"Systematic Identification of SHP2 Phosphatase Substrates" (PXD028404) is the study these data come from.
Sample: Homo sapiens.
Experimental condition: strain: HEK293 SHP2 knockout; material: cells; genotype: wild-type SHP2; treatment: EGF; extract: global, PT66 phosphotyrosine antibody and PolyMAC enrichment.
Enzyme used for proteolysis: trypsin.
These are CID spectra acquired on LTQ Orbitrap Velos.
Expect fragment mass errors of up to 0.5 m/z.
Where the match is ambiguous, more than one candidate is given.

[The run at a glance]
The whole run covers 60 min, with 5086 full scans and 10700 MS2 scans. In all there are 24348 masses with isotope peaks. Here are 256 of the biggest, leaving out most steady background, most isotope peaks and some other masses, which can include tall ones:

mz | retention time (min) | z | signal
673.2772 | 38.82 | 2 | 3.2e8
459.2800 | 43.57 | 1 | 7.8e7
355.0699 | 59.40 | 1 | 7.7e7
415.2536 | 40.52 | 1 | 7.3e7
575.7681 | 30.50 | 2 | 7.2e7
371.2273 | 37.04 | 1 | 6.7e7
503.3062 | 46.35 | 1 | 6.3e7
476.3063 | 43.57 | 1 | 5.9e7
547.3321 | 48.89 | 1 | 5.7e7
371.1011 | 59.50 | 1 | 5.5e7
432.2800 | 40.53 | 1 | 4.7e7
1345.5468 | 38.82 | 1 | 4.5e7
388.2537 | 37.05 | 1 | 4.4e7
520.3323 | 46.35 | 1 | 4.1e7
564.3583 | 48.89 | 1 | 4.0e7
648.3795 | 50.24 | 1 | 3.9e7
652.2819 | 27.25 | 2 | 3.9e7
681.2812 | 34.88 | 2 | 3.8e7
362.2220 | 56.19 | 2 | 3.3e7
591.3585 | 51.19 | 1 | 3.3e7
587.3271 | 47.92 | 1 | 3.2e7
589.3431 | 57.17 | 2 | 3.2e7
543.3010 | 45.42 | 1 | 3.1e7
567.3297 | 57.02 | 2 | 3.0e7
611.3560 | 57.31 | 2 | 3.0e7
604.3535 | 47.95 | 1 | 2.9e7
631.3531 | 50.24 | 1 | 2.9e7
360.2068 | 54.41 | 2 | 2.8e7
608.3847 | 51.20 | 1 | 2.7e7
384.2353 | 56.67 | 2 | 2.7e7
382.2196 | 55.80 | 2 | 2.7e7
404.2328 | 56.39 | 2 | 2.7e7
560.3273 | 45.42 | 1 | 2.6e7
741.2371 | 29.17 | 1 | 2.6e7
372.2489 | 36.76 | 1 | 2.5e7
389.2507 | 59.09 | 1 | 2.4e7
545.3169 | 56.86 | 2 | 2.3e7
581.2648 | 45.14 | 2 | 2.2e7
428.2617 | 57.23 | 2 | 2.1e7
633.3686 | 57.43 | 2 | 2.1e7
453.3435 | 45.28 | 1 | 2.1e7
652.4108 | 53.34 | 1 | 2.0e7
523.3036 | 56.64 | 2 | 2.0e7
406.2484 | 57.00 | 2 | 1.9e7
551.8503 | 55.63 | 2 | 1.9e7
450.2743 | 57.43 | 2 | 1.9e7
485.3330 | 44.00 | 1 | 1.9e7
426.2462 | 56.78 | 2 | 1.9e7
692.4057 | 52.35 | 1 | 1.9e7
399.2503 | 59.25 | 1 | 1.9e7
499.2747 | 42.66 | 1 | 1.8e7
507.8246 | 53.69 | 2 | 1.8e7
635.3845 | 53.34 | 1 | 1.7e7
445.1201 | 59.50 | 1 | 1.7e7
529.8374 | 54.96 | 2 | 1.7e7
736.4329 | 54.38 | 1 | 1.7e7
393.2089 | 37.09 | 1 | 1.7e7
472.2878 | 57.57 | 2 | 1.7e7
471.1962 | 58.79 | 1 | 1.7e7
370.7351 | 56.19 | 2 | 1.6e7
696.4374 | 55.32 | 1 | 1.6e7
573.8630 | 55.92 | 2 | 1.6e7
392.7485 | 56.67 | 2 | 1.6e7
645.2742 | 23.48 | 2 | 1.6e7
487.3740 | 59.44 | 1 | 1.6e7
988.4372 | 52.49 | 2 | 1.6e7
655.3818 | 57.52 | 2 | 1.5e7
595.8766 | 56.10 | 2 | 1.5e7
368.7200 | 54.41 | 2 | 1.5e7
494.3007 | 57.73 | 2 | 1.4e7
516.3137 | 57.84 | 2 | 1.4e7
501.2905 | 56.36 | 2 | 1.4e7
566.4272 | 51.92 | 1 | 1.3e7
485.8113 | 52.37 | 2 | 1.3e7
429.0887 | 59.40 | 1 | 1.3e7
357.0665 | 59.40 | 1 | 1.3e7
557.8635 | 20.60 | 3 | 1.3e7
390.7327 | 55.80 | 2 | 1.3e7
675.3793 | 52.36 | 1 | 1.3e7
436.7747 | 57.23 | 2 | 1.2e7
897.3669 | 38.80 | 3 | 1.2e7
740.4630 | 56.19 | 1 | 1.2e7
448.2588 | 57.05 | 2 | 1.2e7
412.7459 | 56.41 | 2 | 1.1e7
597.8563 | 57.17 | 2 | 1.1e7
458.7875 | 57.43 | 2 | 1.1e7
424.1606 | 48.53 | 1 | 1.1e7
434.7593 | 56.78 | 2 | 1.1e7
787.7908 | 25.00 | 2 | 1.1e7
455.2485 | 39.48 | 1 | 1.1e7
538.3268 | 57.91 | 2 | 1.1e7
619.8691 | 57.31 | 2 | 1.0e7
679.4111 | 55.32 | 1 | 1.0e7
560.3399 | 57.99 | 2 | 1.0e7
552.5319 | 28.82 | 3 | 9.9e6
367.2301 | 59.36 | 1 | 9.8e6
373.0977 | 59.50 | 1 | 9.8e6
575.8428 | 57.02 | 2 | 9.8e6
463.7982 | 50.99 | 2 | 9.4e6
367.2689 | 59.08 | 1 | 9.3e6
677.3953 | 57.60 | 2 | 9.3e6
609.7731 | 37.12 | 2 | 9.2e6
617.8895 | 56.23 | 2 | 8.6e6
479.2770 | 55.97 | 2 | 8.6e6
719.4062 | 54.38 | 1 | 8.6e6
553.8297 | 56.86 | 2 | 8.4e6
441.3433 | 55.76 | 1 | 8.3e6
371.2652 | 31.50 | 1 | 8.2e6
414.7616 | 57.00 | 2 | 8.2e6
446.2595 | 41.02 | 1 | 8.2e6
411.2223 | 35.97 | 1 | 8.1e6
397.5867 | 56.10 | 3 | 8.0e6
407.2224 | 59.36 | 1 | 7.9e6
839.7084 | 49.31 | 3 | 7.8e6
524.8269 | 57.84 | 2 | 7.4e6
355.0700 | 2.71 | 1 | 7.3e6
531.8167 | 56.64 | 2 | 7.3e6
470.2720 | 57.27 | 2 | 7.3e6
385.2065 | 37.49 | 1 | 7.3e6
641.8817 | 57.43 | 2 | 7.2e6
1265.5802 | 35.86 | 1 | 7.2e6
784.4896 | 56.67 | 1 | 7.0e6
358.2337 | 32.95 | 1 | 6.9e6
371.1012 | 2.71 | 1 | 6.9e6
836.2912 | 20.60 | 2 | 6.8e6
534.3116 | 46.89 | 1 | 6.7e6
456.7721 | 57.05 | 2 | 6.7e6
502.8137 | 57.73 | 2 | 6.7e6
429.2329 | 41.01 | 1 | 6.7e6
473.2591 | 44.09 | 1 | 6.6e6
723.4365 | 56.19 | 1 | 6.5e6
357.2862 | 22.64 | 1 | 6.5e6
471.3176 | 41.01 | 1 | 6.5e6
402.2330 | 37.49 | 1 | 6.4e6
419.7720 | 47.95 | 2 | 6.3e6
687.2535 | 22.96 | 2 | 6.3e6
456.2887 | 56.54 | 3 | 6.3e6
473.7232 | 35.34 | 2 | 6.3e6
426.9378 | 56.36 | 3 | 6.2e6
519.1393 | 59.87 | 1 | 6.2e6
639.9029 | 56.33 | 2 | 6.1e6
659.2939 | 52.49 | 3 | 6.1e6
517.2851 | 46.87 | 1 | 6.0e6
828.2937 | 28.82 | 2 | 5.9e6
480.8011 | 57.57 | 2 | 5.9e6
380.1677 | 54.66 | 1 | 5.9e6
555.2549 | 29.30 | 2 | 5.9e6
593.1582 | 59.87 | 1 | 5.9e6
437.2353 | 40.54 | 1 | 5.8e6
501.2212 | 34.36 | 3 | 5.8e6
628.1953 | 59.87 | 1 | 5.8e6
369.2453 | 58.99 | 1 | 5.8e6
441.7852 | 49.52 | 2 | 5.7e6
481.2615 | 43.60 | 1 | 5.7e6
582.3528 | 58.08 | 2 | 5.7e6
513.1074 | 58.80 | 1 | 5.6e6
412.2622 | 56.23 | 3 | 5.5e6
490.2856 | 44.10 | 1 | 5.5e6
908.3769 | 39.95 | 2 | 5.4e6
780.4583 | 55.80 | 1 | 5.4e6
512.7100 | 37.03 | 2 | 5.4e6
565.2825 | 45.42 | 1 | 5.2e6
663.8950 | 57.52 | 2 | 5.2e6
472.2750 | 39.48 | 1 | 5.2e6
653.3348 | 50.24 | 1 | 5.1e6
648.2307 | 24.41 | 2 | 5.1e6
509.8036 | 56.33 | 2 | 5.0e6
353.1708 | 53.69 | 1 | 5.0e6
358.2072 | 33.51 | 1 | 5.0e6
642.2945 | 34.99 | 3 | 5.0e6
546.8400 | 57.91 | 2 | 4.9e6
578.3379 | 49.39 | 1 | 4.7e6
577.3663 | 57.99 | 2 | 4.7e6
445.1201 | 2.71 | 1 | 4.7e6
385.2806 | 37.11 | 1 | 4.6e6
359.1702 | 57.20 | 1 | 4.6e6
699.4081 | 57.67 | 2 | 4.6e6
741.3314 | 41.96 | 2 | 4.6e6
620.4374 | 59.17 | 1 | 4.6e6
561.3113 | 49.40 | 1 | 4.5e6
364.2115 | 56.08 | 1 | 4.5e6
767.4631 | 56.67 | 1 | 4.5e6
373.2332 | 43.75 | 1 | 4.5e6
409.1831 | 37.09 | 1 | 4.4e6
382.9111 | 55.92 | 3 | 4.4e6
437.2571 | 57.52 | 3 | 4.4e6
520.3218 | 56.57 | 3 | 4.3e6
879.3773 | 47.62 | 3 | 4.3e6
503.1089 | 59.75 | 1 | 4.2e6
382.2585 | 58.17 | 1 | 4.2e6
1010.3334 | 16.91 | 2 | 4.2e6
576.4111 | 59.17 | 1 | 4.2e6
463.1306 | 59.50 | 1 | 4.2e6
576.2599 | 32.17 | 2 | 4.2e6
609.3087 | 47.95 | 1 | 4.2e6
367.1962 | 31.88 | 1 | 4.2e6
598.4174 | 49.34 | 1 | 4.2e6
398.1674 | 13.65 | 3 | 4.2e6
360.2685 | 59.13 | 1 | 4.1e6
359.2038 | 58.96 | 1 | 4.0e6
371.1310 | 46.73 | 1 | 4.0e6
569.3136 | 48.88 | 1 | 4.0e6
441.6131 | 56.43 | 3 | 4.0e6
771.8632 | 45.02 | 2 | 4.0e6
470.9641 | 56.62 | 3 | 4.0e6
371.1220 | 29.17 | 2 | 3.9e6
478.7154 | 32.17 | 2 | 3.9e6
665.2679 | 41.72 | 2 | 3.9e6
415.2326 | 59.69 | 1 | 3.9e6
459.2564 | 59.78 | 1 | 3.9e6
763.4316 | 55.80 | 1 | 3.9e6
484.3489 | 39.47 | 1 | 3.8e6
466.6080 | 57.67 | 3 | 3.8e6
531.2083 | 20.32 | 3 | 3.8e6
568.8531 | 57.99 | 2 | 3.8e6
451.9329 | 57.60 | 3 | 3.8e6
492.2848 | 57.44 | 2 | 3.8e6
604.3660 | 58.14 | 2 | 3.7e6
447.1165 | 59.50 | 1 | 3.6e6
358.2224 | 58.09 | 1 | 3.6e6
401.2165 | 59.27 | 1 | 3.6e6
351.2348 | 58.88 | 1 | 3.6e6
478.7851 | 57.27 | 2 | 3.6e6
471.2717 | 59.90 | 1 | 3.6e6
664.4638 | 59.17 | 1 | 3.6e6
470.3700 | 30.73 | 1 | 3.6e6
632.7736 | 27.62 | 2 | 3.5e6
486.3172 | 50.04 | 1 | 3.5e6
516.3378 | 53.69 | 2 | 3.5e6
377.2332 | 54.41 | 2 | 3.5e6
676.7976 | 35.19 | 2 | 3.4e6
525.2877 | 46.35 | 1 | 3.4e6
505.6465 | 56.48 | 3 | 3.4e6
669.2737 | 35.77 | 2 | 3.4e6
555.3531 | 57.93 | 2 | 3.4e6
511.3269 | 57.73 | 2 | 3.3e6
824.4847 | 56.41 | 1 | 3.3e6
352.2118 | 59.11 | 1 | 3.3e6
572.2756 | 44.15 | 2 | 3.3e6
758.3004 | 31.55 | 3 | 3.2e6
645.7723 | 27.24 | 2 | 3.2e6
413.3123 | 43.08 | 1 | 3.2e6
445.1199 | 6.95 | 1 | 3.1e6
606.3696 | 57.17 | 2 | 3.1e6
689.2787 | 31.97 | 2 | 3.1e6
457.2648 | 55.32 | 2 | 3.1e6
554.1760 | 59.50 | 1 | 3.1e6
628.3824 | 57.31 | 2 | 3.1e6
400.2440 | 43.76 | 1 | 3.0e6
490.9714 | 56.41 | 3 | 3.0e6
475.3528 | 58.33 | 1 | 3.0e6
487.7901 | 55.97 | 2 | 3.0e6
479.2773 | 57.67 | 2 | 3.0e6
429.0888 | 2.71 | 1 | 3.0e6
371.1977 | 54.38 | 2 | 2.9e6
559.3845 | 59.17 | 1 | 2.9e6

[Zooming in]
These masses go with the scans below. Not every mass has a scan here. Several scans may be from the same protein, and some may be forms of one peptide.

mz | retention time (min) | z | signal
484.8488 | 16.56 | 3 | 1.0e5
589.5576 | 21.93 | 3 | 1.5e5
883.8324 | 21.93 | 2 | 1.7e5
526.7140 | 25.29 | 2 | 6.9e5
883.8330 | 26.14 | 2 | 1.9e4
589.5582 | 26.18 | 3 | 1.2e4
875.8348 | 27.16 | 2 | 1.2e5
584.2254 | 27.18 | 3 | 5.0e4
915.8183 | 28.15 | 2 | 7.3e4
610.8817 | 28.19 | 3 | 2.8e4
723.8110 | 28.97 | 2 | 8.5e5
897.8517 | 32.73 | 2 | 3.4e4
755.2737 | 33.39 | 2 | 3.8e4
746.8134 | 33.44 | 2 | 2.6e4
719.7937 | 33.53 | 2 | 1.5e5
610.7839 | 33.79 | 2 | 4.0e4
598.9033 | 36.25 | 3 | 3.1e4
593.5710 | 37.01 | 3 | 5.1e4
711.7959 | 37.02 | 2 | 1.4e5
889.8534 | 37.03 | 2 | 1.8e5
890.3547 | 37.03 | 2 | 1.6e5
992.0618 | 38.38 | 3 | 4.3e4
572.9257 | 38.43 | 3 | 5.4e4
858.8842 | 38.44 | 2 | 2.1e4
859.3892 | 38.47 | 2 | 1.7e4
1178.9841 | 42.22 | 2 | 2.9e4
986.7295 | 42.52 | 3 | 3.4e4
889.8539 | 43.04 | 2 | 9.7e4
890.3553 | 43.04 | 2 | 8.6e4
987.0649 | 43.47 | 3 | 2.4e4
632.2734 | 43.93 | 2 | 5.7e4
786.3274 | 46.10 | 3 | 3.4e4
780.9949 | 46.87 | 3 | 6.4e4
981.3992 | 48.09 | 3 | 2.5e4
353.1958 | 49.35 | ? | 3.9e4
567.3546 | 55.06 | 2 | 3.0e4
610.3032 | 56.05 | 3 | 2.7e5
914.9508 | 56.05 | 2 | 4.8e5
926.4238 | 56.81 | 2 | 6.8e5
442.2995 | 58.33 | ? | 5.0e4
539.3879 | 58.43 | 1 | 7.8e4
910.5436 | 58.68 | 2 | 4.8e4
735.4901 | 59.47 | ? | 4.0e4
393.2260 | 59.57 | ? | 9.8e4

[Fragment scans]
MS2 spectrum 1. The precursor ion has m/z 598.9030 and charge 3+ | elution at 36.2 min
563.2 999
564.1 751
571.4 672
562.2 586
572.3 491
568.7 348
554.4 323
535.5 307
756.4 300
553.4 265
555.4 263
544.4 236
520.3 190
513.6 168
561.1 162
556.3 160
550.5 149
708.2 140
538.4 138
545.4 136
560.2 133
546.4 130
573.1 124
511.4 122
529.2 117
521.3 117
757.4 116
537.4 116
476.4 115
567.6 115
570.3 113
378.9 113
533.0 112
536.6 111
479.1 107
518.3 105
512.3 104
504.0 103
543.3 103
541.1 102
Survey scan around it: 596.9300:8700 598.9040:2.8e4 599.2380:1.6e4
Shortlist:
1) SDDY[Phospho]M[Oxidation]PM[Oxidation]SPASVSAPK | 0.55
2) S[Phospho]DDYM[Oxidation]PM[Oxidation]SPASVSAPK | 0.05
These differ only in where the modification sits.
Assigned peaks (top candidate): 378.9 [y(8)²⁺]; 520.3 [b(8)²⁺]; 544.4 [y(11)²⁺]; 561.1 [b(4)]; 568.7 [b(9)²⁺]; 570.3 [y(6)-H2O]; 708.2 [b(5)]; 756.4 [y(8)]; 757.4 [y(8) 13C]

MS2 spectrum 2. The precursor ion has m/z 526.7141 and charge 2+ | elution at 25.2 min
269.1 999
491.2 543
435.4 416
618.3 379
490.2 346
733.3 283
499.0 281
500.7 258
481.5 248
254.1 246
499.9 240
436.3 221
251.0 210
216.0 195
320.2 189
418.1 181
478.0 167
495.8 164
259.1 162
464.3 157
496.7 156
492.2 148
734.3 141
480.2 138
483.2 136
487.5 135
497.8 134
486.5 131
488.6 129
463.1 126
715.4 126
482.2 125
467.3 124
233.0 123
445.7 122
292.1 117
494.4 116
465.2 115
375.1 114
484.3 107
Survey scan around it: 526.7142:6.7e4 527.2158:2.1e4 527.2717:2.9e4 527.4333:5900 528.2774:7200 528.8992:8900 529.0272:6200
Shortlist:
1) [Gln->pyro-Glu]-QAHDSLY[Phospho]R | 0.90
Assigned peaks: 292.1 [a(3)]; 320.2 [b(3)]; 418.1 [y(2)]; 435.4 [b(4) or y(6)²⁺]; 618.3 [y(4)]; 733.3 [y(5)]; 734.3 [y(5) 13C]

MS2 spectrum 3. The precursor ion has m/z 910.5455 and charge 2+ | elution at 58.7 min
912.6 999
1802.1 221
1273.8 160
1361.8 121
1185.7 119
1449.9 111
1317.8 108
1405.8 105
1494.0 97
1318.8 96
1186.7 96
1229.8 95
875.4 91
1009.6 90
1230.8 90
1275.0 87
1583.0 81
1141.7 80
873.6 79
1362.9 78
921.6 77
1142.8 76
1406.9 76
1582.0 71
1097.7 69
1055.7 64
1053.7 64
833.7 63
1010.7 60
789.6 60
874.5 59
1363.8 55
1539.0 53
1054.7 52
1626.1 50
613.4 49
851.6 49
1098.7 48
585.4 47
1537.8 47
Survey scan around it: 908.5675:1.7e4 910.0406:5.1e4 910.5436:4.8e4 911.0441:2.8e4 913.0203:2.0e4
Shortlist: none found

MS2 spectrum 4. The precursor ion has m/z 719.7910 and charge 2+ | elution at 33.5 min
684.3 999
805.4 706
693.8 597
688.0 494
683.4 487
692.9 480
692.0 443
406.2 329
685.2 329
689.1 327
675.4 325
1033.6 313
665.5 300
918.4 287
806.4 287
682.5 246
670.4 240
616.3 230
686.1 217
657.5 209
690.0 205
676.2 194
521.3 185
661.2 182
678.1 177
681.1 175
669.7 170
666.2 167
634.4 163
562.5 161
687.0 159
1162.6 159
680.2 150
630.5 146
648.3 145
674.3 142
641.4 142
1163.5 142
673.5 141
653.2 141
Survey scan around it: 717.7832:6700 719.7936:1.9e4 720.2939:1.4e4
Shortlist:
1) M[Oxidation]EEDIY[Phospho]TNLSK | 0.98
Assigned peaks: 406.2 [b(3)]; 521.3 [b(4)]; 562.5 [y(5)]; 616.3 [b(5)-H2O]; 634.4 [b(5)]; 805.4 [y(6)]; 806.4 [y(6) 13C]; 918.4 [y(7)]; 1033.6 [y(8)]; 1162.6 [y(9)]; 1163.5 [y(9) 13C]

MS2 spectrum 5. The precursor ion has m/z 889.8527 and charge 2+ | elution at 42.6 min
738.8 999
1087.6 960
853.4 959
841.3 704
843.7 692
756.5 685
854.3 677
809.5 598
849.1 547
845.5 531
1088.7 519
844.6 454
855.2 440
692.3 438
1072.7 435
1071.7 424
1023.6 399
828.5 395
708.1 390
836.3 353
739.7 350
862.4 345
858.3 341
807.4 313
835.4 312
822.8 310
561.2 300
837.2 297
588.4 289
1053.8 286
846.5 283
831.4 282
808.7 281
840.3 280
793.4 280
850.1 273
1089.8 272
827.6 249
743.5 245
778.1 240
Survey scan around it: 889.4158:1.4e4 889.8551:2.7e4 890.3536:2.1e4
Shortlist:
1) SDDY[Phospho]MPM[Oxidation]SPASVSAPK | 0.80
Assigned peaks: 561.2 [b(4)]; 588.4 [y(6)]; 692.3 [b(5)]; 756.5 [y(8)]; 843.7 [y(9)]; 844.6 [y(9) 13C]; 1087.6 [y(11)]; 1088.7 [y(11) 13C]

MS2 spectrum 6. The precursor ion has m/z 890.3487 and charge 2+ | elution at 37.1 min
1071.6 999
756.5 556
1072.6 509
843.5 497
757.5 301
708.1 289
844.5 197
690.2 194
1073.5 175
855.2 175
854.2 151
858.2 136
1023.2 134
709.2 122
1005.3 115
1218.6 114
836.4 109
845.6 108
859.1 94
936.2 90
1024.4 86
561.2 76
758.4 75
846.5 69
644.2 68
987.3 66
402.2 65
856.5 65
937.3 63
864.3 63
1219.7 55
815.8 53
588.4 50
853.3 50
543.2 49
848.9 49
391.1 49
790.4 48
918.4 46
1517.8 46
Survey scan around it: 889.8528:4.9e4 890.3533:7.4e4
Shortlist:
1) SDDY[Phospho]M[Oxidation]PMSPASVSAPK picked at isotope +1 | 0.90
Assigned peaks: 402.2 [y(4)]; 543.2 [b(4)-H2O]; 561.2 [b(4)]; 588.4 [y(6)]; 690.2 [b(5)-H2O]; 708.1 [b(5)]; 709.2 [b(5) 13C]; 756.5 [y(8)]; 757.5 [y(8) 13C]; 843.5 [y(9)]; 844.5 [y(9) 13C]; 918.4 [b(7)-H2O]; 936.2 [b(7)]; 937.3 [b(7) 13C]; 1005.3 [b(8)-H2O]; 1023.2 [b(8)]; 1024.4 [b(8) 13C]; 1071.6 [y(11)]; 1072.6 [y(11) 13C]; 1218.6 [y(12)]; 1219.7 [y(12) 13C]

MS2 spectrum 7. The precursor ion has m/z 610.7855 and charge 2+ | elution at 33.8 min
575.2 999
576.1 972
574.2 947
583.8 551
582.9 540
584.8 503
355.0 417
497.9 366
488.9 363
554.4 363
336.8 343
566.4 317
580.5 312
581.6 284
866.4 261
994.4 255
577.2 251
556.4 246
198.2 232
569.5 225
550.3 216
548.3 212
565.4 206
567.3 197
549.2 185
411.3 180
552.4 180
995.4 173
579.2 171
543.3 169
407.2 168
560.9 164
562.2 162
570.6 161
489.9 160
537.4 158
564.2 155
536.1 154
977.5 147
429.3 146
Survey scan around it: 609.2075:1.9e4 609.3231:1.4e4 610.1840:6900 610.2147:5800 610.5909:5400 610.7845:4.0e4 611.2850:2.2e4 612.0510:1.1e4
Shortlist:
1) ILQY[Phospho]SEPYK | 0.50
2) ILQYS[Phospho]EPYK | 0.45
These differ only in where the modification sits.
Assigned peaks (top candidate): 355.0 [b(3)]; 407.2 [y(3)]; 497.9 [y(7)²⁺]; 536.1 [y(4)]; 554.4 [y(8)²⁺]; 866.4 [y(6)]; 977.5 [y(7)-NH3]; 994.4 [y(7)]; 995.4 [y(7) 13C]

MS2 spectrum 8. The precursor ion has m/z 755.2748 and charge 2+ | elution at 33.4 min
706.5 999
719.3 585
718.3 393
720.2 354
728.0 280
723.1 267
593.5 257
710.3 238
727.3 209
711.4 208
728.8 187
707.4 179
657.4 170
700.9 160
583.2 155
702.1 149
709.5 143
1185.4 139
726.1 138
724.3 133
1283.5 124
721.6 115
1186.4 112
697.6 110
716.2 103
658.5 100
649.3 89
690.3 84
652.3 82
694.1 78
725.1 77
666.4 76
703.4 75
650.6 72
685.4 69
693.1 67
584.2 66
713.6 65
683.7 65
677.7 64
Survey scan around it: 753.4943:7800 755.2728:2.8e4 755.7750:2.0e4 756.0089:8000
Shortlist:
1) LLGDS[Phospho]DS[Phospho]EEEQK | 0.90
Assigned peaks: 583.2 [b(6)-H3PO4]; 584.2 [b(6)-H3PO4 13C]; 593.5 [y(10)-H3PO4²⁺]; 706.5 [p-H3PO4²⁺]; 1185.4 [y(10)-H3PO4]; 1186.4 [y(10)-H3PO4 13C]; 1283.5 [y(10)]

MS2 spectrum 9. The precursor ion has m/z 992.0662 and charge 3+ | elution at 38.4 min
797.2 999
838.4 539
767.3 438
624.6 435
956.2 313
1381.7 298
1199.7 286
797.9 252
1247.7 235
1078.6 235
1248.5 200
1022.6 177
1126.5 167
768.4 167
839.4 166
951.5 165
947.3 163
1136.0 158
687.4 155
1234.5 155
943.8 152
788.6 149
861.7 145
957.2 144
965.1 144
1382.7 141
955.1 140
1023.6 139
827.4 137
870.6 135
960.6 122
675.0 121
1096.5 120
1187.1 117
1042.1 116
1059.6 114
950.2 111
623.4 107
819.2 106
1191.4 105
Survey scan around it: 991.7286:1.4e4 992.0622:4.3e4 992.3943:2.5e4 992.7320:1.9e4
Shortlist:
1) SSSSNLGADDGY[+79.9663]M[+15.9949]PM[+15.9949]TPGAALAGSGSGSC[+58.0055]R | 0.85
Assigned peaks: 624.6 [y(6)]; 687.4 [b(8)-NH3]; 797.2 [y(17)²⁺]; 1059.6 [b(21)-H2O²⁺]; 1078.6 [y(21)²⁺]; 1136.0 [y(22)²⁺]; 1234.5 [b(12)]; 1381.7 [b(13)]; 1382.7 [b(13) 13C]

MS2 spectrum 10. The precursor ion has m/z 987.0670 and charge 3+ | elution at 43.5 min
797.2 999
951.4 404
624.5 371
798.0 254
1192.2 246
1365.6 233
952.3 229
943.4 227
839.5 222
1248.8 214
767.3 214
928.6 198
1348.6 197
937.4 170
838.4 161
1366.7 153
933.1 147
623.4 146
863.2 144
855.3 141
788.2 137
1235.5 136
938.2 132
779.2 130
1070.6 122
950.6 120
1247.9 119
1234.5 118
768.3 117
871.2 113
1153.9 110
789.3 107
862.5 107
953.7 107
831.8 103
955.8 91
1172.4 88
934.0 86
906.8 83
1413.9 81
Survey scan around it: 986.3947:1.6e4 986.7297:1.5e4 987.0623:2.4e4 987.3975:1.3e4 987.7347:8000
Shortlist:
1) SSSSNLGADDGY[+79.9663]MPM[+15.9949]TPGAALAGSGSGSC[+58.0055]R picked at isotope +1 | 0.50
2) S[+79.9663]SSSNLGADDGYMPM[+15.9949]TPGAALAGSGSGSC[+58.0055]R picked at isotope +1 | 0.15
3) SSS[+79.9663]SNLGADDGYMPM[+15.9949]TPGAALAGSGSGSC[+58.0055]R picked at isotope +1 | 0.05
4) SS[+79.9663]SSNLGADDGYMPM[+15.9949]TPGAALAGSGSGSC[+58.0055]R picked at isotope +1 | 0.05
These differ only in where the modification sits.
Assigned peaks (top candidate): 624.5 [y(6)]; 839.5 [y(9)]; 863.2 [y(18)²⁺]; 933.1 [b(18)²⁺]; 1070.6 [y(21)²⁺]; 1192.2 [y(24)²⁺]; 1234.5 [b(12)]; 1248.8 [y(14)]; 1348.6 [b(13)-NH3]; 1365.6 [b(13)]; 1366.7 [b(13) 13C]

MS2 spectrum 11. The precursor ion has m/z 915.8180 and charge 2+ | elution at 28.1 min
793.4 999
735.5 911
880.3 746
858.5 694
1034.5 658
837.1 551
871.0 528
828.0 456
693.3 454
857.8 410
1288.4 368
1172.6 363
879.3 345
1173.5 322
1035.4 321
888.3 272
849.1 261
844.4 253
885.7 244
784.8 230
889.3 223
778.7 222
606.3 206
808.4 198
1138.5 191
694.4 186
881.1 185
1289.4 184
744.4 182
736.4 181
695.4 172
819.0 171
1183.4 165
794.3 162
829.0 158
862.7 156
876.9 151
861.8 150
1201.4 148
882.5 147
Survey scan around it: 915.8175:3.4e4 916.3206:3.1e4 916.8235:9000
Shortlist:
1) ASSPAESS[Phospho]PEDSGY[Phospho]MR | 0.95
Assigned peaks: 606.3 [y(4)]; 693.3 [y(5)]; 694.4 [y(5) 13C]; 744.4 [y(13)-H3PO4²⁺]; 793.4 [y(13)²⁺]; 808.4 [y(6)]; 837.1 [y(14)²⁺]; 880.3 [y(15)²⁺]; 1034.5 [y(8)]; 1035.4 [y(8) 13C]; 1138.5 [b(11)]; 1183.4 [y(9)-H2O]; 1201.4 [y(9)]; 1288.4 [y(10)]; 1289.4 [y(10) 13C]

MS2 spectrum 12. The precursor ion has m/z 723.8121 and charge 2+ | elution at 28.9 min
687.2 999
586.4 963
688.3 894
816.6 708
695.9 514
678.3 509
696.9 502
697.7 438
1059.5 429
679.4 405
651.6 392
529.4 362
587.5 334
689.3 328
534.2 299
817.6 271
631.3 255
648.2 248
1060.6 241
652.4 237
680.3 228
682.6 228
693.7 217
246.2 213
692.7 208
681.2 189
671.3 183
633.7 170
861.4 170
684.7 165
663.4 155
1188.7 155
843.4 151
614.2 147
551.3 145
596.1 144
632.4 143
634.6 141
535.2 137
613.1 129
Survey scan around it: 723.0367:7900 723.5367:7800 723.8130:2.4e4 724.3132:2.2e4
Shortlist:
1) GSNEY[Phospho]TEGPSVVK | 0.99
Assigned peaks: 246.2 [y(2)]; 529.4 [y(5)]; 586.4 [y(6)]; 587.5 [y(6) 13C]; 613.1 [b(5)-H2O]; 614.2 [b(5)-NH3]; 631.3 [b(5)]; 816.6 [y(8)]; 817.6 [y(8) 13C]; 843.4 [b(7)-H2O]; 861.4 [b(7)]; 1059.5 [y(9)]; 1060.6 [y(9) 13C]; 1188.7 [y(10)]

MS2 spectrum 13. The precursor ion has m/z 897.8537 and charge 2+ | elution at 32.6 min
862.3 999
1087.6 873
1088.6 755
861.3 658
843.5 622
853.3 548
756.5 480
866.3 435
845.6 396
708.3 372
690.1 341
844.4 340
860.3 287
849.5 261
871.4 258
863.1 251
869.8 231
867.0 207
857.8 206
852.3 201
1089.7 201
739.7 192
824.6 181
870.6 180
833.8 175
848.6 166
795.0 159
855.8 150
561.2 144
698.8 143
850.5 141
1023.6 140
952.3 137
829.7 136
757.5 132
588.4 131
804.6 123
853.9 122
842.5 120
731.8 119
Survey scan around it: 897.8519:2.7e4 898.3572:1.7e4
Shortlist:
1) SDDY[Phospho]M[Oxidation]PM[Oxidation]SPASVSAPK | 0.85
Assigned peaks: 561.2 [b(4)]; 588.4 [y(6)]; 690.1 [b(5)-H2O]; 708.3 [b(5)]; 756.5 [y(8)]; 757.5 [y(8) 13C]; 843.5 [y(9)]; 844.4 [y(9) 13C]; 952.3 [b(7)]; 1087.6 [y(11)]; 1088.6 [y(11) 13C]

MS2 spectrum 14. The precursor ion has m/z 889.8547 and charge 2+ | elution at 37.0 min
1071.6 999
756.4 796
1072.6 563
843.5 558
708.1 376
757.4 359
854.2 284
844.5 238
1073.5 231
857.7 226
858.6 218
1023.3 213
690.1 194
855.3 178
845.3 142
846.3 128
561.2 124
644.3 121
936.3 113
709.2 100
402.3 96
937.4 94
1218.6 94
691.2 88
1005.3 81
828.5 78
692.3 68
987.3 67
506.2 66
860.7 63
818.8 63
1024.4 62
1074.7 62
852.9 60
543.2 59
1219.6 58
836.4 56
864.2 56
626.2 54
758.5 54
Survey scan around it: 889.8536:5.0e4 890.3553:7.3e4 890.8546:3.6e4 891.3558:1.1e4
Compared with scan 13, the neutral mass is about 16.00 Da lighter. Recurring here: scan 13's b(4), b(5), y(8) and y(9). Shifted by that mass: scan 13's b(7) to 936.3, y(11) to 1071.6.
Shortlist:
1) SDDY[Phospho]M[Oxidation]PMSPASVSAPK | 0.90
Assigned peaks: 402.3 [y(4)]; 543.2 [b(4)-H2O]; 561.2 [b(4)]; 690.1 [b(5)-H2O]; 691.2 [b(5)-H2O 13C]; 708.1 [b(5)]; 709.2 [b(5) 13C]; 756.4 [y(8)]; 757.4 [y(8) 13C]; 843.5 [y(9)]; 844.5 [y(9) 13C]; 936.3 [b(7)]; 1005.3 [b(8)-H2O]; 1023.3 [b(8)]; 1024.4 [b(8) 13C]; 1071.6 [y(11)]; 1072.6 [y(11) 13C]; 1218.6 [y(12)]; 1219.6 [y(12) 13C]

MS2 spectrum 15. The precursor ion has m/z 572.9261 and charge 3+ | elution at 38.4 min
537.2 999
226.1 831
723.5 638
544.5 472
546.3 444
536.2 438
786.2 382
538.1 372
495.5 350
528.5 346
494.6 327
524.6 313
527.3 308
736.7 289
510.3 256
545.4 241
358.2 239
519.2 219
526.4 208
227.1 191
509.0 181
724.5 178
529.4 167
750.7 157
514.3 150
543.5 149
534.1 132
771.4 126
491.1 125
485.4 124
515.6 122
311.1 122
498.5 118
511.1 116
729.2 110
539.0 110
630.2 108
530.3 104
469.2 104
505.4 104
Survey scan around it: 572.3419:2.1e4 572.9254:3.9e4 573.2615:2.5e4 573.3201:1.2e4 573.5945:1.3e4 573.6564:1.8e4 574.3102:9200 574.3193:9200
Shortlist:
1) DGVY[Phospho]DVPLHNPPDAK | 0.99
Assigned peaks: 494.6 [y(9)²⁺]; 527.3 [y(5)]; 544.5 [y(10)²⁺]; 630.2 [b(5)]; 723.5 [y(12)²⁺]; 729.2 [b(6)]; 750.7 [b(13)²⁺]; 786.2 [b(14)²⁺]

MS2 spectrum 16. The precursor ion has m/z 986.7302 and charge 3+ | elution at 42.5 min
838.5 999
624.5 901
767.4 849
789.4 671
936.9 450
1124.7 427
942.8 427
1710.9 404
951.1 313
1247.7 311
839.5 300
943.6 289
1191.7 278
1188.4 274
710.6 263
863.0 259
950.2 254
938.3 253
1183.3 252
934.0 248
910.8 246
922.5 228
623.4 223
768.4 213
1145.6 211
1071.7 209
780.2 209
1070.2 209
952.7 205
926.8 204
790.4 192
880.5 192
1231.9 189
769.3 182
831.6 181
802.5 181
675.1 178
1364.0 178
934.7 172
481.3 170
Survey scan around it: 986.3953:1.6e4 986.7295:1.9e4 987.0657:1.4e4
Shortlist:
1) SSSSNLGADDGY[+79.9663]M[+15.9949]PMTPGAALAGSGSGSC[+58.0055]R | 0.75
Assigned peaks: 624.5 [y(6)]; 789.4 [y(17)²⁺]; 802.5 [b(9)-NH3]; 863.0 [y(18)²⁺]; 952.7 [y(10)]; 1124.7 [b(23)²⁺]; 1183.3 [y(24)-H2O²⁺]; 1710.9 [b(16)]

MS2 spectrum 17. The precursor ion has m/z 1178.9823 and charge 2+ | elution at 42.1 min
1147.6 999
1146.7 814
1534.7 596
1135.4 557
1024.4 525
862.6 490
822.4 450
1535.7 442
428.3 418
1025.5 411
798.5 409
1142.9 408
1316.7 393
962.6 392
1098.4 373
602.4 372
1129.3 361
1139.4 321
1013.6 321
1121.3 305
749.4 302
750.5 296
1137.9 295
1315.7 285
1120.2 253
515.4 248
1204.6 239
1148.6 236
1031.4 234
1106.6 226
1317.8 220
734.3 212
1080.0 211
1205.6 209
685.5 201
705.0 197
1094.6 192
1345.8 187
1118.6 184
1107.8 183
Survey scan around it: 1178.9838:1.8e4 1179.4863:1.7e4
Shortlist:
1) APYTC[+58.0055]GGDSDQY[+79.9663]VLM[+15.9949]SSPVGR | 0.90
Assigned peaks: 428.3 [y(4)]; 515.4 [y(5)]; 602.4 [y(6)]; 749.4 [y(7)]; 862.6 [y(8)]; 1013.6 [y(18)²⁺]; 1204.6 [y(10)]; 1205.6 [y(10) 13C]; 1315.7 [y(11)-NH3]; 1534.7 [y(13)]; 1535.7 [y(13) 13C]

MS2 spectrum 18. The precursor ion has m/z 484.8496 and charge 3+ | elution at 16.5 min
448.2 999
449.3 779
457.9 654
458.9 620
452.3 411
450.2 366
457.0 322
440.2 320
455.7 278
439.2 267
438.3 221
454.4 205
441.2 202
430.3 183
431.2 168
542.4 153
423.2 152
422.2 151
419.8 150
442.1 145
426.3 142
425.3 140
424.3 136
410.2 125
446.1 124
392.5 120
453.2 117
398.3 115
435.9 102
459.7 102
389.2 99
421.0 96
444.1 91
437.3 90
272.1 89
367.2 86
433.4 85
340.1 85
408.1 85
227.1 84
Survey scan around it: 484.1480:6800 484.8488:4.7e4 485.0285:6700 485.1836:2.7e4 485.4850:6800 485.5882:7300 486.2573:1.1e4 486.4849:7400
Shortlist:
1) DRHDT[Phospho]PDPS[Phospho]PR | 0.90
Assigned peaks: 272.1 [y(2) or b(2)]; 438.3 [y(4)-H3PO4]; 439.2 [y(3)]; 452.3 [p-H3PO4³⁺]; 542.4 [b(9)-H3PO4²⁺ or y(9)-H3PO4²⁺]

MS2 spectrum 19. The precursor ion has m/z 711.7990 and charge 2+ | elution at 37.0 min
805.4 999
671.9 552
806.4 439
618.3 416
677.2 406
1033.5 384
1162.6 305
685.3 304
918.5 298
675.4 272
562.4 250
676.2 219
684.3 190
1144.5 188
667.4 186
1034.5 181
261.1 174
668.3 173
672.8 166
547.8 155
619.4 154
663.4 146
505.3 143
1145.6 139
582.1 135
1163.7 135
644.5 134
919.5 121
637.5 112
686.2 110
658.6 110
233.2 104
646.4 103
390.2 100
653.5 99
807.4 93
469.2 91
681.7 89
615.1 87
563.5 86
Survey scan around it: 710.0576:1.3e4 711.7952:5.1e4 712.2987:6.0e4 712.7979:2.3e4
Against scan 4, this peptide measures about 15.98 Da lighter. Recurring here: that scan's y(5), y(6), y(7), y(8) and y(9). Moved by the same mass: scan 4's b(3) to 390.2, b(4) to 505.3, b(5) to 618.3.
Shortlist:
1) MEEDIY[Phospho]TNLSK | 0.99
Assigned peaks: 233.2 [a(2)]; 261.1 [b(2)]; 390.2 [b(3)]; 505.3 [b(4)]; 562.4 [y(5)]; 563.5 [y(5) 13C]; 582.1 [y(9)²⁺]; 618.3 [b(5)]; 619.4 [b(5) 13C]; 637.5 [y(10)-H2O²⁺]; 646.4 [y(10)²⁺]; 805.4 [y(6)]; 806.4 [y(6) 13C]; 918.5 [y(7)]; 919.5 [y(7) 13C]; 1033.5 [y(8)]; 1034.5 [y(8) 13C]; 1144.5 [y(9)-H2O]; 1145.6 [y(9)-H2O 13C]; 1162.6 [y(9)]; 1163.7 [y(9) 13C]

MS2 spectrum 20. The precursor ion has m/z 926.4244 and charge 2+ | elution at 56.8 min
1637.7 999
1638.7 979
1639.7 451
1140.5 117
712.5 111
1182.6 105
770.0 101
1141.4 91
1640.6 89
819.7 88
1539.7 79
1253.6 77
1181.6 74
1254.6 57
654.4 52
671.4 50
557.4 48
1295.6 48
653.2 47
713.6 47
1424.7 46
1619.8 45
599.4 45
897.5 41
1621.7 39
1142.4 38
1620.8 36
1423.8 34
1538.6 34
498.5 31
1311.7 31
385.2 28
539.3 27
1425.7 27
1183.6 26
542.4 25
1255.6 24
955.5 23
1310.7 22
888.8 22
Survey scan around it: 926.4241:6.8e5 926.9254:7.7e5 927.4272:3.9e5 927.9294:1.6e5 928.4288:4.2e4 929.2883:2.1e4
Shortlist:
1) GTPTAENPEY[Phospho]LGLDVPV | 0.99
Assigned peaks: 539.3 [b(6)-H2O]; 542.4 [y(5)]; 557.4 [b(6)]; 599.4 [y(6)]; 654.4 [b(7)-NH3]; 671.4 [b(7)]; 712.5 [y(7)]; 713.6 [y(7) 13C]; 897.5 [b(9)]; 955.5 [y(8)]; 1140.5 [b(10)]; 1141.4 [b(10) 13C]; 1181.6 [y(10)]; 1253.6 [b(11)]; 1254.6 [b(11) 13C]; 1295.6 [y(11)]; 1310.7 [b(12)]; 1423.8 [b(13)]; 1424.7 [y(12)]; 1425.7 [y(12) 13C]; 1538.6 [b(14)]; 1619.8 [b(15)-H2O]; 1637.7 [b(15)]; 1638.7 [b(15) 13C]

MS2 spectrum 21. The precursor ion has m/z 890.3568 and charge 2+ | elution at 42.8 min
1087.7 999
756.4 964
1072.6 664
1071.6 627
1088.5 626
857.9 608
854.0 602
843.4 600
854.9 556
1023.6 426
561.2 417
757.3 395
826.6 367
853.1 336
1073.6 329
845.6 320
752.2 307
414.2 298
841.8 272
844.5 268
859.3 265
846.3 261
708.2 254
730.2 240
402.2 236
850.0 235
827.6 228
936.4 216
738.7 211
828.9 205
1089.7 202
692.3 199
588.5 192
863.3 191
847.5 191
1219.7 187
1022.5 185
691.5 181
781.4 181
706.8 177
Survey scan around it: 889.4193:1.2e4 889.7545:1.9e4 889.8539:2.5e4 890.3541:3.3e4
Shortlist:
1) SDDY[Phospho]MPM[Oxidation]SPASVSAPK picked at isotope +1 | 0.60
2) S[Phospho]DDYM[Oxidation]PMSPASVSAPK picked at isotope +1 | 0.25
These differ only in where the modification sits.
Assigned peaks (top candidate): 402.2 [y(4)]; 561.2 [b(4)]; 588.5 [y(6)]; 692.3 [b(5)]; 756.4 [y(8)]; 757.3 [y(8) 13C]; 843.4 [y(9)]; 844.5 [y(9) 13C]; 846.3 [y(15)²⁺]; 936.4 [b(7)]; 1087.7 [y(11)]; 1088.5 [y(11) 13C]

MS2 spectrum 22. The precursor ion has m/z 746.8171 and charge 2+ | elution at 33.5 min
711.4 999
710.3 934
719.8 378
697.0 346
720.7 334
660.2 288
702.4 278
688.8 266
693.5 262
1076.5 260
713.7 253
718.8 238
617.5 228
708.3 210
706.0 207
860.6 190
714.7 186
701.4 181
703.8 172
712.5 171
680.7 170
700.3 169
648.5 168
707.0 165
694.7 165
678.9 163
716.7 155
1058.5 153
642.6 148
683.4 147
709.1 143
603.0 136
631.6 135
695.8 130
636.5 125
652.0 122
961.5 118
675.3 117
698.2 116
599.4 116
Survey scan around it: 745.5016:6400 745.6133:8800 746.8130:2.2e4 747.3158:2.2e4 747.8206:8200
Shortlist:
1) SSLEDTY[Phospho]GAGDGLK | 0.95
Assigned peaks: 617.5 [y(7)]; 860.6 [y(8)]; 961.5 [y(9)]; 1076.5 [y(10)]

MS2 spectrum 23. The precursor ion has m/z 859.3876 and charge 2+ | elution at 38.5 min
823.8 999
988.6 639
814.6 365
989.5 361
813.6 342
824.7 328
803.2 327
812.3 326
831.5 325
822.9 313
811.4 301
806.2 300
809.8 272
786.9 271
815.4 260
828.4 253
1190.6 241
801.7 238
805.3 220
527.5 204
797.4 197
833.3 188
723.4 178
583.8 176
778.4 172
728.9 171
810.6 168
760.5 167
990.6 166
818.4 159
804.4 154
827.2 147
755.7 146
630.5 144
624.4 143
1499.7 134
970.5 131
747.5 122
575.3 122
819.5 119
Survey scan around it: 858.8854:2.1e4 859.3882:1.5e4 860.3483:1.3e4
Shortlist:
1) DGVY[Phospho]DVPLHNPPDAK picked at isotope +1 | 0.99
Assigned peaks: 527.5 [y(5)]; 624.4 [y(6)-NH3]; 630.5 [b(5)]; 723.4 [y(12)²⁺]; 760.5 [y(7)-H2O]; 778.4 [y(7)]; 801.7 [y(14)²⁺]; 970.5 [y(9)-H2O]; 988.6 [y(9)]; 989.5 [y(9) 13C]; 1190.6 [b(10)]; 1499.7 [b(13)]

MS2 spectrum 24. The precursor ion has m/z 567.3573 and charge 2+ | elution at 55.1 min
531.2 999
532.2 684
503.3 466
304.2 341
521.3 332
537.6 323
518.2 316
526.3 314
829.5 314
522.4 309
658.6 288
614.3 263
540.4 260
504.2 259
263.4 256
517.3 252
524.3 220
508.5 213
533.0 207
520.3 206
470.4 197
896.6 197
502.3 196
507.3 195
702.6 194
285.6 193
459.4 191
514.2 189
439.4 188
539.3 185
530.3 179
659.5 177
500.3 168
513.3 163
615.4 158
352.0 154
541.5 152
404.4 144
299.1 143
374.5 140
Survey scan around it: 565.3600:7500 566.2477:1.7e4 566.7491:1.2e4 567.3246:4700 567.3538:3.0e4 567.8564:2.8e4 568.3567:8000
Shortlist: no confident match

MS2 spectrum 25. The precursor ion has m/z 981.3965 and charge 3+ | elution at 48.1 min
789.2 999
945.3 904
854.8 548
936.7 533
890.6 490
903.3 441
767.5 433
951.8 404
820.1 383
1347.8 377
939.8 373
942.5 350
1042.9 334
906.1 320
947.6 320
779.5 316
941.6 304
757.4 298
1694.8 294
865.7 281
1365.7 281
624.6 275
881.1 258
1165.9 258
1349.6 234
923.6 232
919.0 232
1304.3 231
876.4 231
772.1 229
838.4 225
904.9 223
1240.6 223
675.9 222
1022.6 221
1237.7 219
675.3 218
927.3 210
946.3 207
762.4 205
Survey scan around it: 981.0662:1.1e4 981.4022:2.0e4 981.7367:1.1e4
Shortlist:
1) SSSS[+79.9663]NLGADDGYMPMTPGAALAGSGSGSC[+58.0055]R | 0.15
2) SSS[+79.9663]SNLGADDGYMPMTPGAALAGSGSGSC[+58.0055]R | 0.15
3) SS[+79.9663]SSNLGADDGYMPMTPGAALAGSGSGSC[+58.0055]R | 0.15
4) S[+79.9663]SSSNLGADDGYMPMTPGAALAGSGSGSC[+58.0055]R | 0.10
These differ only in where the modification sits.
Assigned peaks (top candidate): 624.6 [y(6)]; 767.5 [b(8)-NH3]; 854.8 [y(18)²⁺]; 936.7 [y(19)²⁺]; 951.8 [b(19)-H2O²⁺]; 1022.6 [y(21)²⁺]; 1304.3 [b(28)²⁺]; 1349.6 [y(15)]; 1365.7 [b(13)]; 1694.8 [b(16)]

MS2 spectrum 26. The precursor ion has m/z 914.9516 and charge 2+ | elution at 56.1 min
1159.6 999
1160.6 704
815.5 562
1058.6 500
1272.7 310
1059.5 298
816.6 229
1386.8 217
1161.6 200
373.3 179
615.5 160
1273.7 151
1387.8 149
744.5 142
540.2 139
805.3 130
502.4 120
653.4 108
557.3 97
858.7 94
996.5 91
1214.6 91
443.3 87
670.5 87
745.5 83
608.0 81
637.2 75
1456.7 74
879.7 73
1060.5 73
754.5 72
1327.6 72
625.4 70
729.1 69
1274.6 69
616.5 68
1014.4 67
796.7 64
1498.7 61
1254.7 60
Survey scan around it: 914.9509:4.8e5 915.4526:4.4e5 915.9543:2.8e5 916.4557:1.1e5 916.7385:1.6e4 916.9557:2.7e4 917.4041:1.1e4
Shortlist:
1) IAEENLTY[Phospho]AELELIK | 0.99
Assigned peaks: 373.3 [y(3)]; 443.3 [b(4)]; 502.4 [y(4)]; 540.2 [b(5)-NH3]; 557.3 [b(5)]; 615.5 [y(5)]; 616.5 [y(5) 13C]; 653.4 [b(6)-NH3]; 670.5 [b(6)]; 744.5 [y(6)]; 745.5 [y(6) 13C]; 754.5 [b(7)-NH3]; 815.5 [y(7)]; 816.6 [y(7) 13C]; 858.7 [y(14)²⁺]; 996.5 [b(8)-H2O]; 1014.4 [b(8)]; 1058.6 [y(8)]; 1059.5 [y(8) 13C]; 1159.6 [y(9)]; 1160.6 [y(9) 13C]; 1214.6 [b(10)]; 1254.7 [y(10)-H2O]; 1272.7 [y(10)]; 1273.7 [y(10) 13C]; 1327.6 [b(11)]; 1386.8 [y(11)]; 1387.8 [y(11) 13C]; 1456.7 [b(12)]; 1498.7 [y(12)-NH3]

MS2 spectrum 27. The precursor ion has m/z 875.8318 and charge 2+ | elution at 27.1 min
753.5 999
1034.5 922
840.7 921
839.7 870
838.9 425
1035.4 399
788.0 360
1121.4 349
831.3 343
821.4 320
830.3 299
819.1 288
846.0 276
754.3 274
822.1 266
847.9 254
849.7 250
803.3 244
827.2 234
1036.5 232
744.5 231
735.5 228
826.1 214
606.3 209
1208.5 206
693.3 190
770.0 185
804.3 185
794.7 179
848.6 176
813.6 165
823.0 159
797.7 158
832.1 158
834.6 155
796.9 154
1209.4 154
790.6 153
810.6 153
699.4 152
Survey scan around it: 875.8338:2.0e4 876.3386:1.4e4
Against scan 11, the neutral mass is about 79.97 Da lighter. Shared peaks include scan 11's y(4), y(5) and y(8). Shifted by that mass, divided by the ion's charge: that scan's y(9) to 1121.4, y(10) to 1208.5, y(13)²⁺ to 753.5, y(14)²⁺ to 796.9, y(15)²⁺ to 840.7.
Shortlist:
1) ASSPAESSPEDSGY[Phospho]MR | 0.95
Assigned peaks: 606.3 [y(4)]; 693.3 [y(5)]; 699.4 [b(8)-H2O]; 753.5 [y(13)²⁺]; 796.9 [y(14)²⁺]; 840.7 [y(15)²⁺]; 1034.5 [y(8)]; 1035.4 [y(8) 13C]; 1121.4 [y(9)]; 1208.5 [y(10)]; 1209.4 [y(10) 13C]

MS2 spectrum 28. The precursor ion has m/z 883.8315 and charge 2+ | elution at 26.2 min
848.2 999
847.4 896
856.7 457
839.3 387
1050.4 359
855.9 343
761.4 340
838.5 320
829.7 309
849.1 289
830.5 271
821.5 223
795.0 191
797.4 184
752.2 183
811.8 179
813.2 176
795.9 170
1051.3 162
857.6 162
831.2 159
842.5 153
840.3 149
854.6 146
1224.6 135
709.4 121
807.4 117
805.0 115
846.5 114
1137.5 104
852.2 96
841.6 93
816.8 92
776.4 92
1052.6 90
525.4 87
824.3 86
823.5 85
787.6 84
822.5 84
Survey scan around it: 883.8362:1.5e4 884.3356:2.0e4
Against scan 27, this peptide measures about 16.00 Da heavier. Shifted by that mass, divided by the ion's charge: that scan's y(5) to 709.4, y(8) to 1050.4, y(9) to 1137.5, y(10) to 1224.6, y(13)²⁺ to 761.4.
Shortlist:
1) ASSPAESSPEDSGY[Phospho]M[Oxidation]R | 0.90
2) ASSPAESSPEDS[Phospho]GYM[Oxidation]R | 0.10
These differ only in where the modification sits.
Assigned peaks (top candidate): 709.4 [y(5)]; 761.4 [y(13)²⁺]; 805.0 [y(14)²⁺]; 824.3 [y(6)]; 848.2 [y(15)²⁺]; 1050.4 [y(8)]; 1051.3 [y(8) 13C]; 1137.5 [y(9)]; 1224.6 [y(10)]

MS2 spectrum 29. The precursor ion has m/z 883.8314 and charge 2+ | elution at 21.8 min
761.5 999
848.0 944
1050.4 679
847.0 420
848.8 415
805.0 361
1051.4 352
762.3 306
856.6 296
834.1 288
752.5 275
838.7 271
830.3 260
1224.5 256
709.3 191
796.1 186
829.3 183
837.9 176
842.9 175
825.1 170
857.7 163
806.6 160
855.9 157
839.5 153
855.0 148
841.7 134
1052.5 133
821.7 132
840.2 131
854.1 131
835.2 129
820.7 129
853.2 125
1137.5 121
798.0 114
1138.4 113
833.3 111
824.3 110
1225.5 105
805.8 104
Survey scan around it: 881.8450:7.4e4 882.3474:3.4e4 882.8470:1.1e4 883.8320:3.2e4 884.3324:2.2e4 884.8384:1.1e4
Same precursor as scan 28, but 4 min earlier. Recurring here: that scan's y(5), y(6), y(8), y(9), y(10), y(13)²⁺ and y(14)²⁺.
Shortlist:
1) ASSPAESSPEDSGY[Phospho]M[Oxidation]R | 0.85
2) ASSPAESSPEDS[Phospho]GYM[Oxidation]R | 0.15
These differ only in where the modification sits.
Assigned peaks (top candidate): 709.3 [y(5)]; 761.5 [y(13)²⁺]; 805.0 [y(14)²⁺]; 824.3 [y(6)]; 1050.4 [y(8)]; 1051.4 [y(8) 13C]; 1137.5 [y(9)]; 1224.5 [y(10)]; 1225.5 [y(10) 13C]

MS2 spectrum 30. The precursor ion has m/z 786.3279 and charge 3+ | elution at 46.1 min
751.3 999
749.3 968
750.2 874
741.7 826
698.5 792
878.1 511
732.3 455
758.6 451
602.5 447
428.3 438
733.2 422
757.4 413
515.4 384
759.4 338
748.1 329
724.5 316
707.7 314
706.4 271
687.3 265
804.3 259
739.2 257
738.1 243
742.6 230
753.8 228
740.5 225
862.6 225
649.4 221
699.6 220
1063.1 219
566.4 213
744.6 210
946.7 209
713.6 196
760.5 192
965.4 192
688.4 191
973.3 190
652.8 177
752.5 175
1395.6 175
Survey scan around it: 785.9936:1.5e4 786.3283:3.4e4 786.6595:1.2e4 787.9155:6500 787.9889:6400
The same neutral mass as scan 17, at another charge, but 4 min later. The peaks in common include that scan's y(4), y(5), y(6), y(7) and y(8).
Shortlist:
1) APYTC[+58.0055]GGDSDQY[+79.9663]VLM[+15.9949]SSPVGR | 0.60
2) APY[+79.9663]TC[+58.0055]GGDSDQYVLM[+15.9949]SSPVGR | 0.15
3) APYT[+79.9663]C[+58.0055]GGDSDQYVLM[+15.9949]SSPVGR | 0.05
4) APYTC[+58.0055]GGDS[+79.9663]DQYVLM[+15.9949]SSPVGR | 0.05
These differ only in where the modification sits.
Assigned peaks (top candidate): 428.3 [y(4)]; 515.4 [y(5)]; 602.5 [y(6)]; 698.5 [b(12)²⁺]; 724.5 [y(12)²⁺]; 739.2 [b(13)-H2O²⁺]; 748.1 [b(13)²⁺]; 749.3 [y(7)]; 862.6 [y(8)]; 878.1 [b(15)²⁺]; 965.4 [b(17)²⁺]

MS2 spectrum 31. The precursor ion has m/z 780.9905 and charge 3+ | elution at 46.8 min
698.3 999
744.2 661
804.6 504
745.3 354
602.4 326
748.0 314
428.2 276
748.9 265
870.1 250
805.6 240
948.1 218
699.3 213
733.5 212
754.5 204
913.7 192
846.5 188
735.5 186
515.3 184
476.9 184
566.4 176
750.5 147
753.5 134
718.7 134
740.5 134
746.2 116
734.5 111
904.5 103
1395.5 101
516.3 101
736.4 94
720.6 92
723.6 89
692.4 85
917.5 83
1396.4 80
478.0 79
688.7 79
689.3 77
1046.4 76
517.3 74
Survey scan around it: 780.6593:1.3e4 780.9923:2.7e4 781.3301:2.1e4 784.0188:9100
Shortlist:
1) APY[+79.9663]TC[+58.0055]GGDSDQYVLMSSPVGR | 0.45
2) APYTC[+58.0055]GGDSDQY[+79.9663]VLMSSPVGR | 0.20
3) APYT[+79.9663]C[+58.0055]GGDSDQYVLMSSPVGR | 0.15
4) APYTC[+58.0055]GGDS[+79.9663]DQYVLMSSPVGR | 0.10
These differ only in where the modification sits.
Assigned peaks (top candidate): 428.2 [y(4)]; 515.3 [y(5)]; 602.4 [y(6)]; 698.3 [b(12)²⁺]; 733.5 [y(7)]; 734.5 [y(7) 13C]; 748.0 [b(13)²⁺]; 804.6 [b(14)²⁺]; 846.5 [y(8)]; 913.7 [b(16)²⁺]; 1046.4 [b(19)-H2O²⁺]

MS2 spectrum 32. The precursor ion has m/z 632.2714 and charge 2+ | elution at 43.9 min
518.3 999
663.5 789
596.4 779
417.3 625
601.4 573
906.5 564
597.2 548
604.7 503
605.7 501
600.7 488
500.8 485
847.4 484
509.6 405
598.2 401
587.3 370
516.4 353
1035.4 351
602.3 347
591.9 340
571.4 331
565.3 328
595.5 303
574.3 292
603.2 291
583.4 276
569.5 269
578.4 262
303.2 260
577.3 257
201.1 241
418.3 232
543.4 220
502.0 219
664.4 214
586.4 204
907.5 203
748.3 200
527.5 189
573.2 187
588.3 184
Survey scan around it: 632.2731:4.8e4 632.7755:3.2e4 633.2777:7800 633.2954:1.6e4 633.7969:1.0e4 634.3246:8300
Shortlist:
1) DIEY[Phospho]FVNQR | 0.99
Assigned peaks: 201.1 [a(2)]; 303.2 [y(2)]; 417.3 [y(3)]; 418.3 [y(3) 13C]; 516.4 [y(4)]; 518.3 [y(7)²⁺]; 573.2 [a(4)]; 583.4 [b(4)-H2O]; 601.4 [b(4)]; 663.5 [y(5)]; 664.4 [y(5) 13C]; 748.3 [b(5)]; 847.4 [b(6)]; 906.5 [y(6)]; 907.5 [y(6) 13C]; 1035.4 [y(7)]

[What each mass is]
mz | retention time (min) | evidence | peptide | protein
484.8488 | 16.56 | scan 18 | DRHDT[Phospho]PDPS[Phospho]PR | BUD13
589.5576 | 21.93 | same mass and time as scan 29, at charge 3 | ASSPAESSPEDSGY[Phospho]M[Oxidation]R (site uncertain) | IRS2
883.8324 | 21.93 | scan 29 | ASSPAESSPEDSGY[Phospho]M[Oxidation]R (site uncertain) | IRS2
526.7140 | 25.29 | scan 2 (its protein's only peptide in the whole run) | [Gln->pyro-Glu]-QAHDSLY[Phospho]R | TTYH3 (rests on one peptide)
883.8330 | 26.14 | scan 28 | ASSPAESSPEDSGY[Phospho]M[Oxidation]R (site uncertain) | IRS2
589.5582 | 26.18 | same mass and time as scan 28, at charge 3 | ASSPAESSPEDSGY[Phospho]M[Oxidation]R (site uncertain) | IRS2
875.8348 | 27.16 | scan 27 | ASSPAESSPEDSGY[Phospho]MR | IRS2
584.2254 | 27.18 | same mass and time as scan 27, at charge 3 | ASSPAESSPEDSGY[Phospho]MR | IRS2
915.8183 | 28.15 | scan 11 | ASSPAESS[Phospho]PEDSGY[Phospho]MR | IRS2
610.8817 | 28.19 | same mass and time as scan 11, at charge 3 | ASSPAESS[Phospho]PEDSGY[Phospho]MR | IRS2
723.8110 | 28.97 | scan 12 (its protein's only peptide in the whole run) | GSNEY[Phospho]TEGPSVVK | SPRY1 (rests on one peptide)
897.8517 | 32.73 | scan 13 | SDDY[Phospho]M[Oxidation]PM[Oxidation]SPASVSAPK | IRS2
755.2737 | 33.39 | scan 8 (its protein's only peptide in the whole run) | LLGDS[Phospho]DS[Phospho]EEEQK | HIRIP3 (rests on one peptide)
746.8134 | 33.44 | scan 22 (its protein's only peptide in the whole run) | SSLEDTY[Phospho]GAGDGLK | IQSEC2 (rests on one peptide)
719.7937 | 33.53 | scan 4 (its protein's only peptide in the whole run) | M[Oxidation]EEDIY[Phospho]TNLSK | SYNE2 (rests on one peptide)
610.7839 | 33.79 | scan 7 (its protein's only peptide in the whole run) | ILQY[Phospho]SEPYK (site uncertain) | AHNAK2 (rests on one peptide)
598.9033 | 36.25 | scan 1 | SDDY[Phospho]M[Oxidation]PM[Oxidation]SPASVSAPK (uncertain) | IRS2, if the peptide is right
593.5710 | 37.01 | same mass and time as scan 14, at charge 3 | SDDY[Phospho]M[Oxidation]PMSPASVSAPK | IRS2
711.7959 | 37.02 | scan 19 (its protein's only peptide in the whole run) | MEEDIY[Phospho]TNLSK | SYNE2 (rests on one peptide)
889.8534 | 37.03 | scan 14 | SDDY[Phospho]M[Oxidation]PMSPASVSAPK | IRS2
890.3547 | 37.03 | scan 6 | SDDY[Phospho]M[Oxidation]PMSPASVSAPK picked at isotope +1 | IRS2
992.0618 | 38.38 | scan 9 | SSSSNLGADDGY[+79.9663]M[+15.9949]PM[+15.9949]TPGAALAGSGSGSC[+58.0055]R | IRS2
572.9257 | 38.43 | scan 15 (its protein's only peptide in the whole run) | DGVY[Phospho]DVPLHNPPDAK | NEDD9 (rests on one peptide)
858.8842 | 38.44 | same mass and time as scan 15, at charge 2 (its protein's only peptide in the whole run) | DGVY[Phospho]DVPLHNPPDAK | NEDD9 (rests on one peptide)
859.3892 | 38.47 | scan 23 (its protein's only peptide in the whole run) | DGVY[Phospho]DVPLHNPPDAK picked at isotope +1 | NEDD9 (rests on one peptide)
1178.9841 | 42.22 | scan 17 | APYTC[+58.0055]GGDSDQY[+79.9663]VLM[+15.9949]SSPVGR | IRS2
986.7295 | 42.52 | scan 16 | SSSSNLGADDGY[+79.9663]M[+15.9949]PMTPGAALAGSGSGSC[+58.0055]R (uncertain) | IRS2, if the peptide is right
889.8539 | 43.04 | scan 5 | SDDY[Phospho]MPM[Oxidation]SPASVSAPK (uncertain) | IRS2, if the peptide is right
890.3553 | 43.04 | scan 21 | SDDY[Phospho]MPM[Oxidation]SPASVSAPK picked at isotope +1 (site uncertain) | IRS2
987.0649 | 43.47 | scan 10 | SSSSNLGADDGY[+79.9663]MPM[+15.9949]TPGAALAGSGSGSC[+58.0055]R picked at isotope +1 (only a guess) | IRS2, if the peptide is right
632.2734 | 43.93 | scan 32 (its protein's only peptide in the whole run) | DIEY[Phospho]FVNQR | PSTPIP2 (rests on one peptide)
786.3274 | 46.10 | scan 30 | APYTC[+58.0055]GGDSDQY[+79.9663]VLM[+15.9949]SSPVGR (site uncertain) | IRS2
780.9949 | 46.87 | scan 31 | APY[+79.9663]TC[+58.0055]GGDSDQYVLMSSPVGR (site uncertain) | IRS2
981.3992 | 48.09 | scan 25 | SSSS[+79.9663]NLGADDGYMPMTPGAALAGSGSGSC[+58.0055]R (only a guess) | IRS2, if the peptide is right
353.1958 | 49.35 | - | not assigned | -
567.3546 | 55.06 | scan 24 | not assigned | -
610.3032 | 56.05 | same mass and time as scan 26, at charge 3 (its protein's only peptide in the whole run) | IAEENLTY[Phospho]AELELIK | VSTM4 (rests on one peptide)
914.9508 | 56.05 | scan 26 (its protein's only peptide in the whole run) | IAEENLTY[Phospho]AELELIK | VSTM4 (rests on one peptide)
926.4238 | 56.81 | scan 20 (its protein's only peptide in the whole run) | GTPTAENPEY[Phospho]LGLDVPV | ERBB2 (rests on one peptide)
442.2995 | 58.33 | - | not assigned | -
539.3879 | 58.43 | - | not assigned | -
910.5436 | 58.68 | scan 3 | not assigned | -
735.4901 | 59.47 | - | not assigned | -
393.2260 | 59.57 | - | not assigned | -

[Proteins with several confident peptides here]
- Scans 6, 9, 11, 13, 14, 17, 21, 27, 28, 29, 30 and 31: 4 peptides of Insulin receptor substrate 2 (IRS2, Q9Y4H2). These scans cover residues 642-687, 729-744 and 812-832 of its 1338 residues. Scans 1, 5, 10, 16 and 25 may belong here too.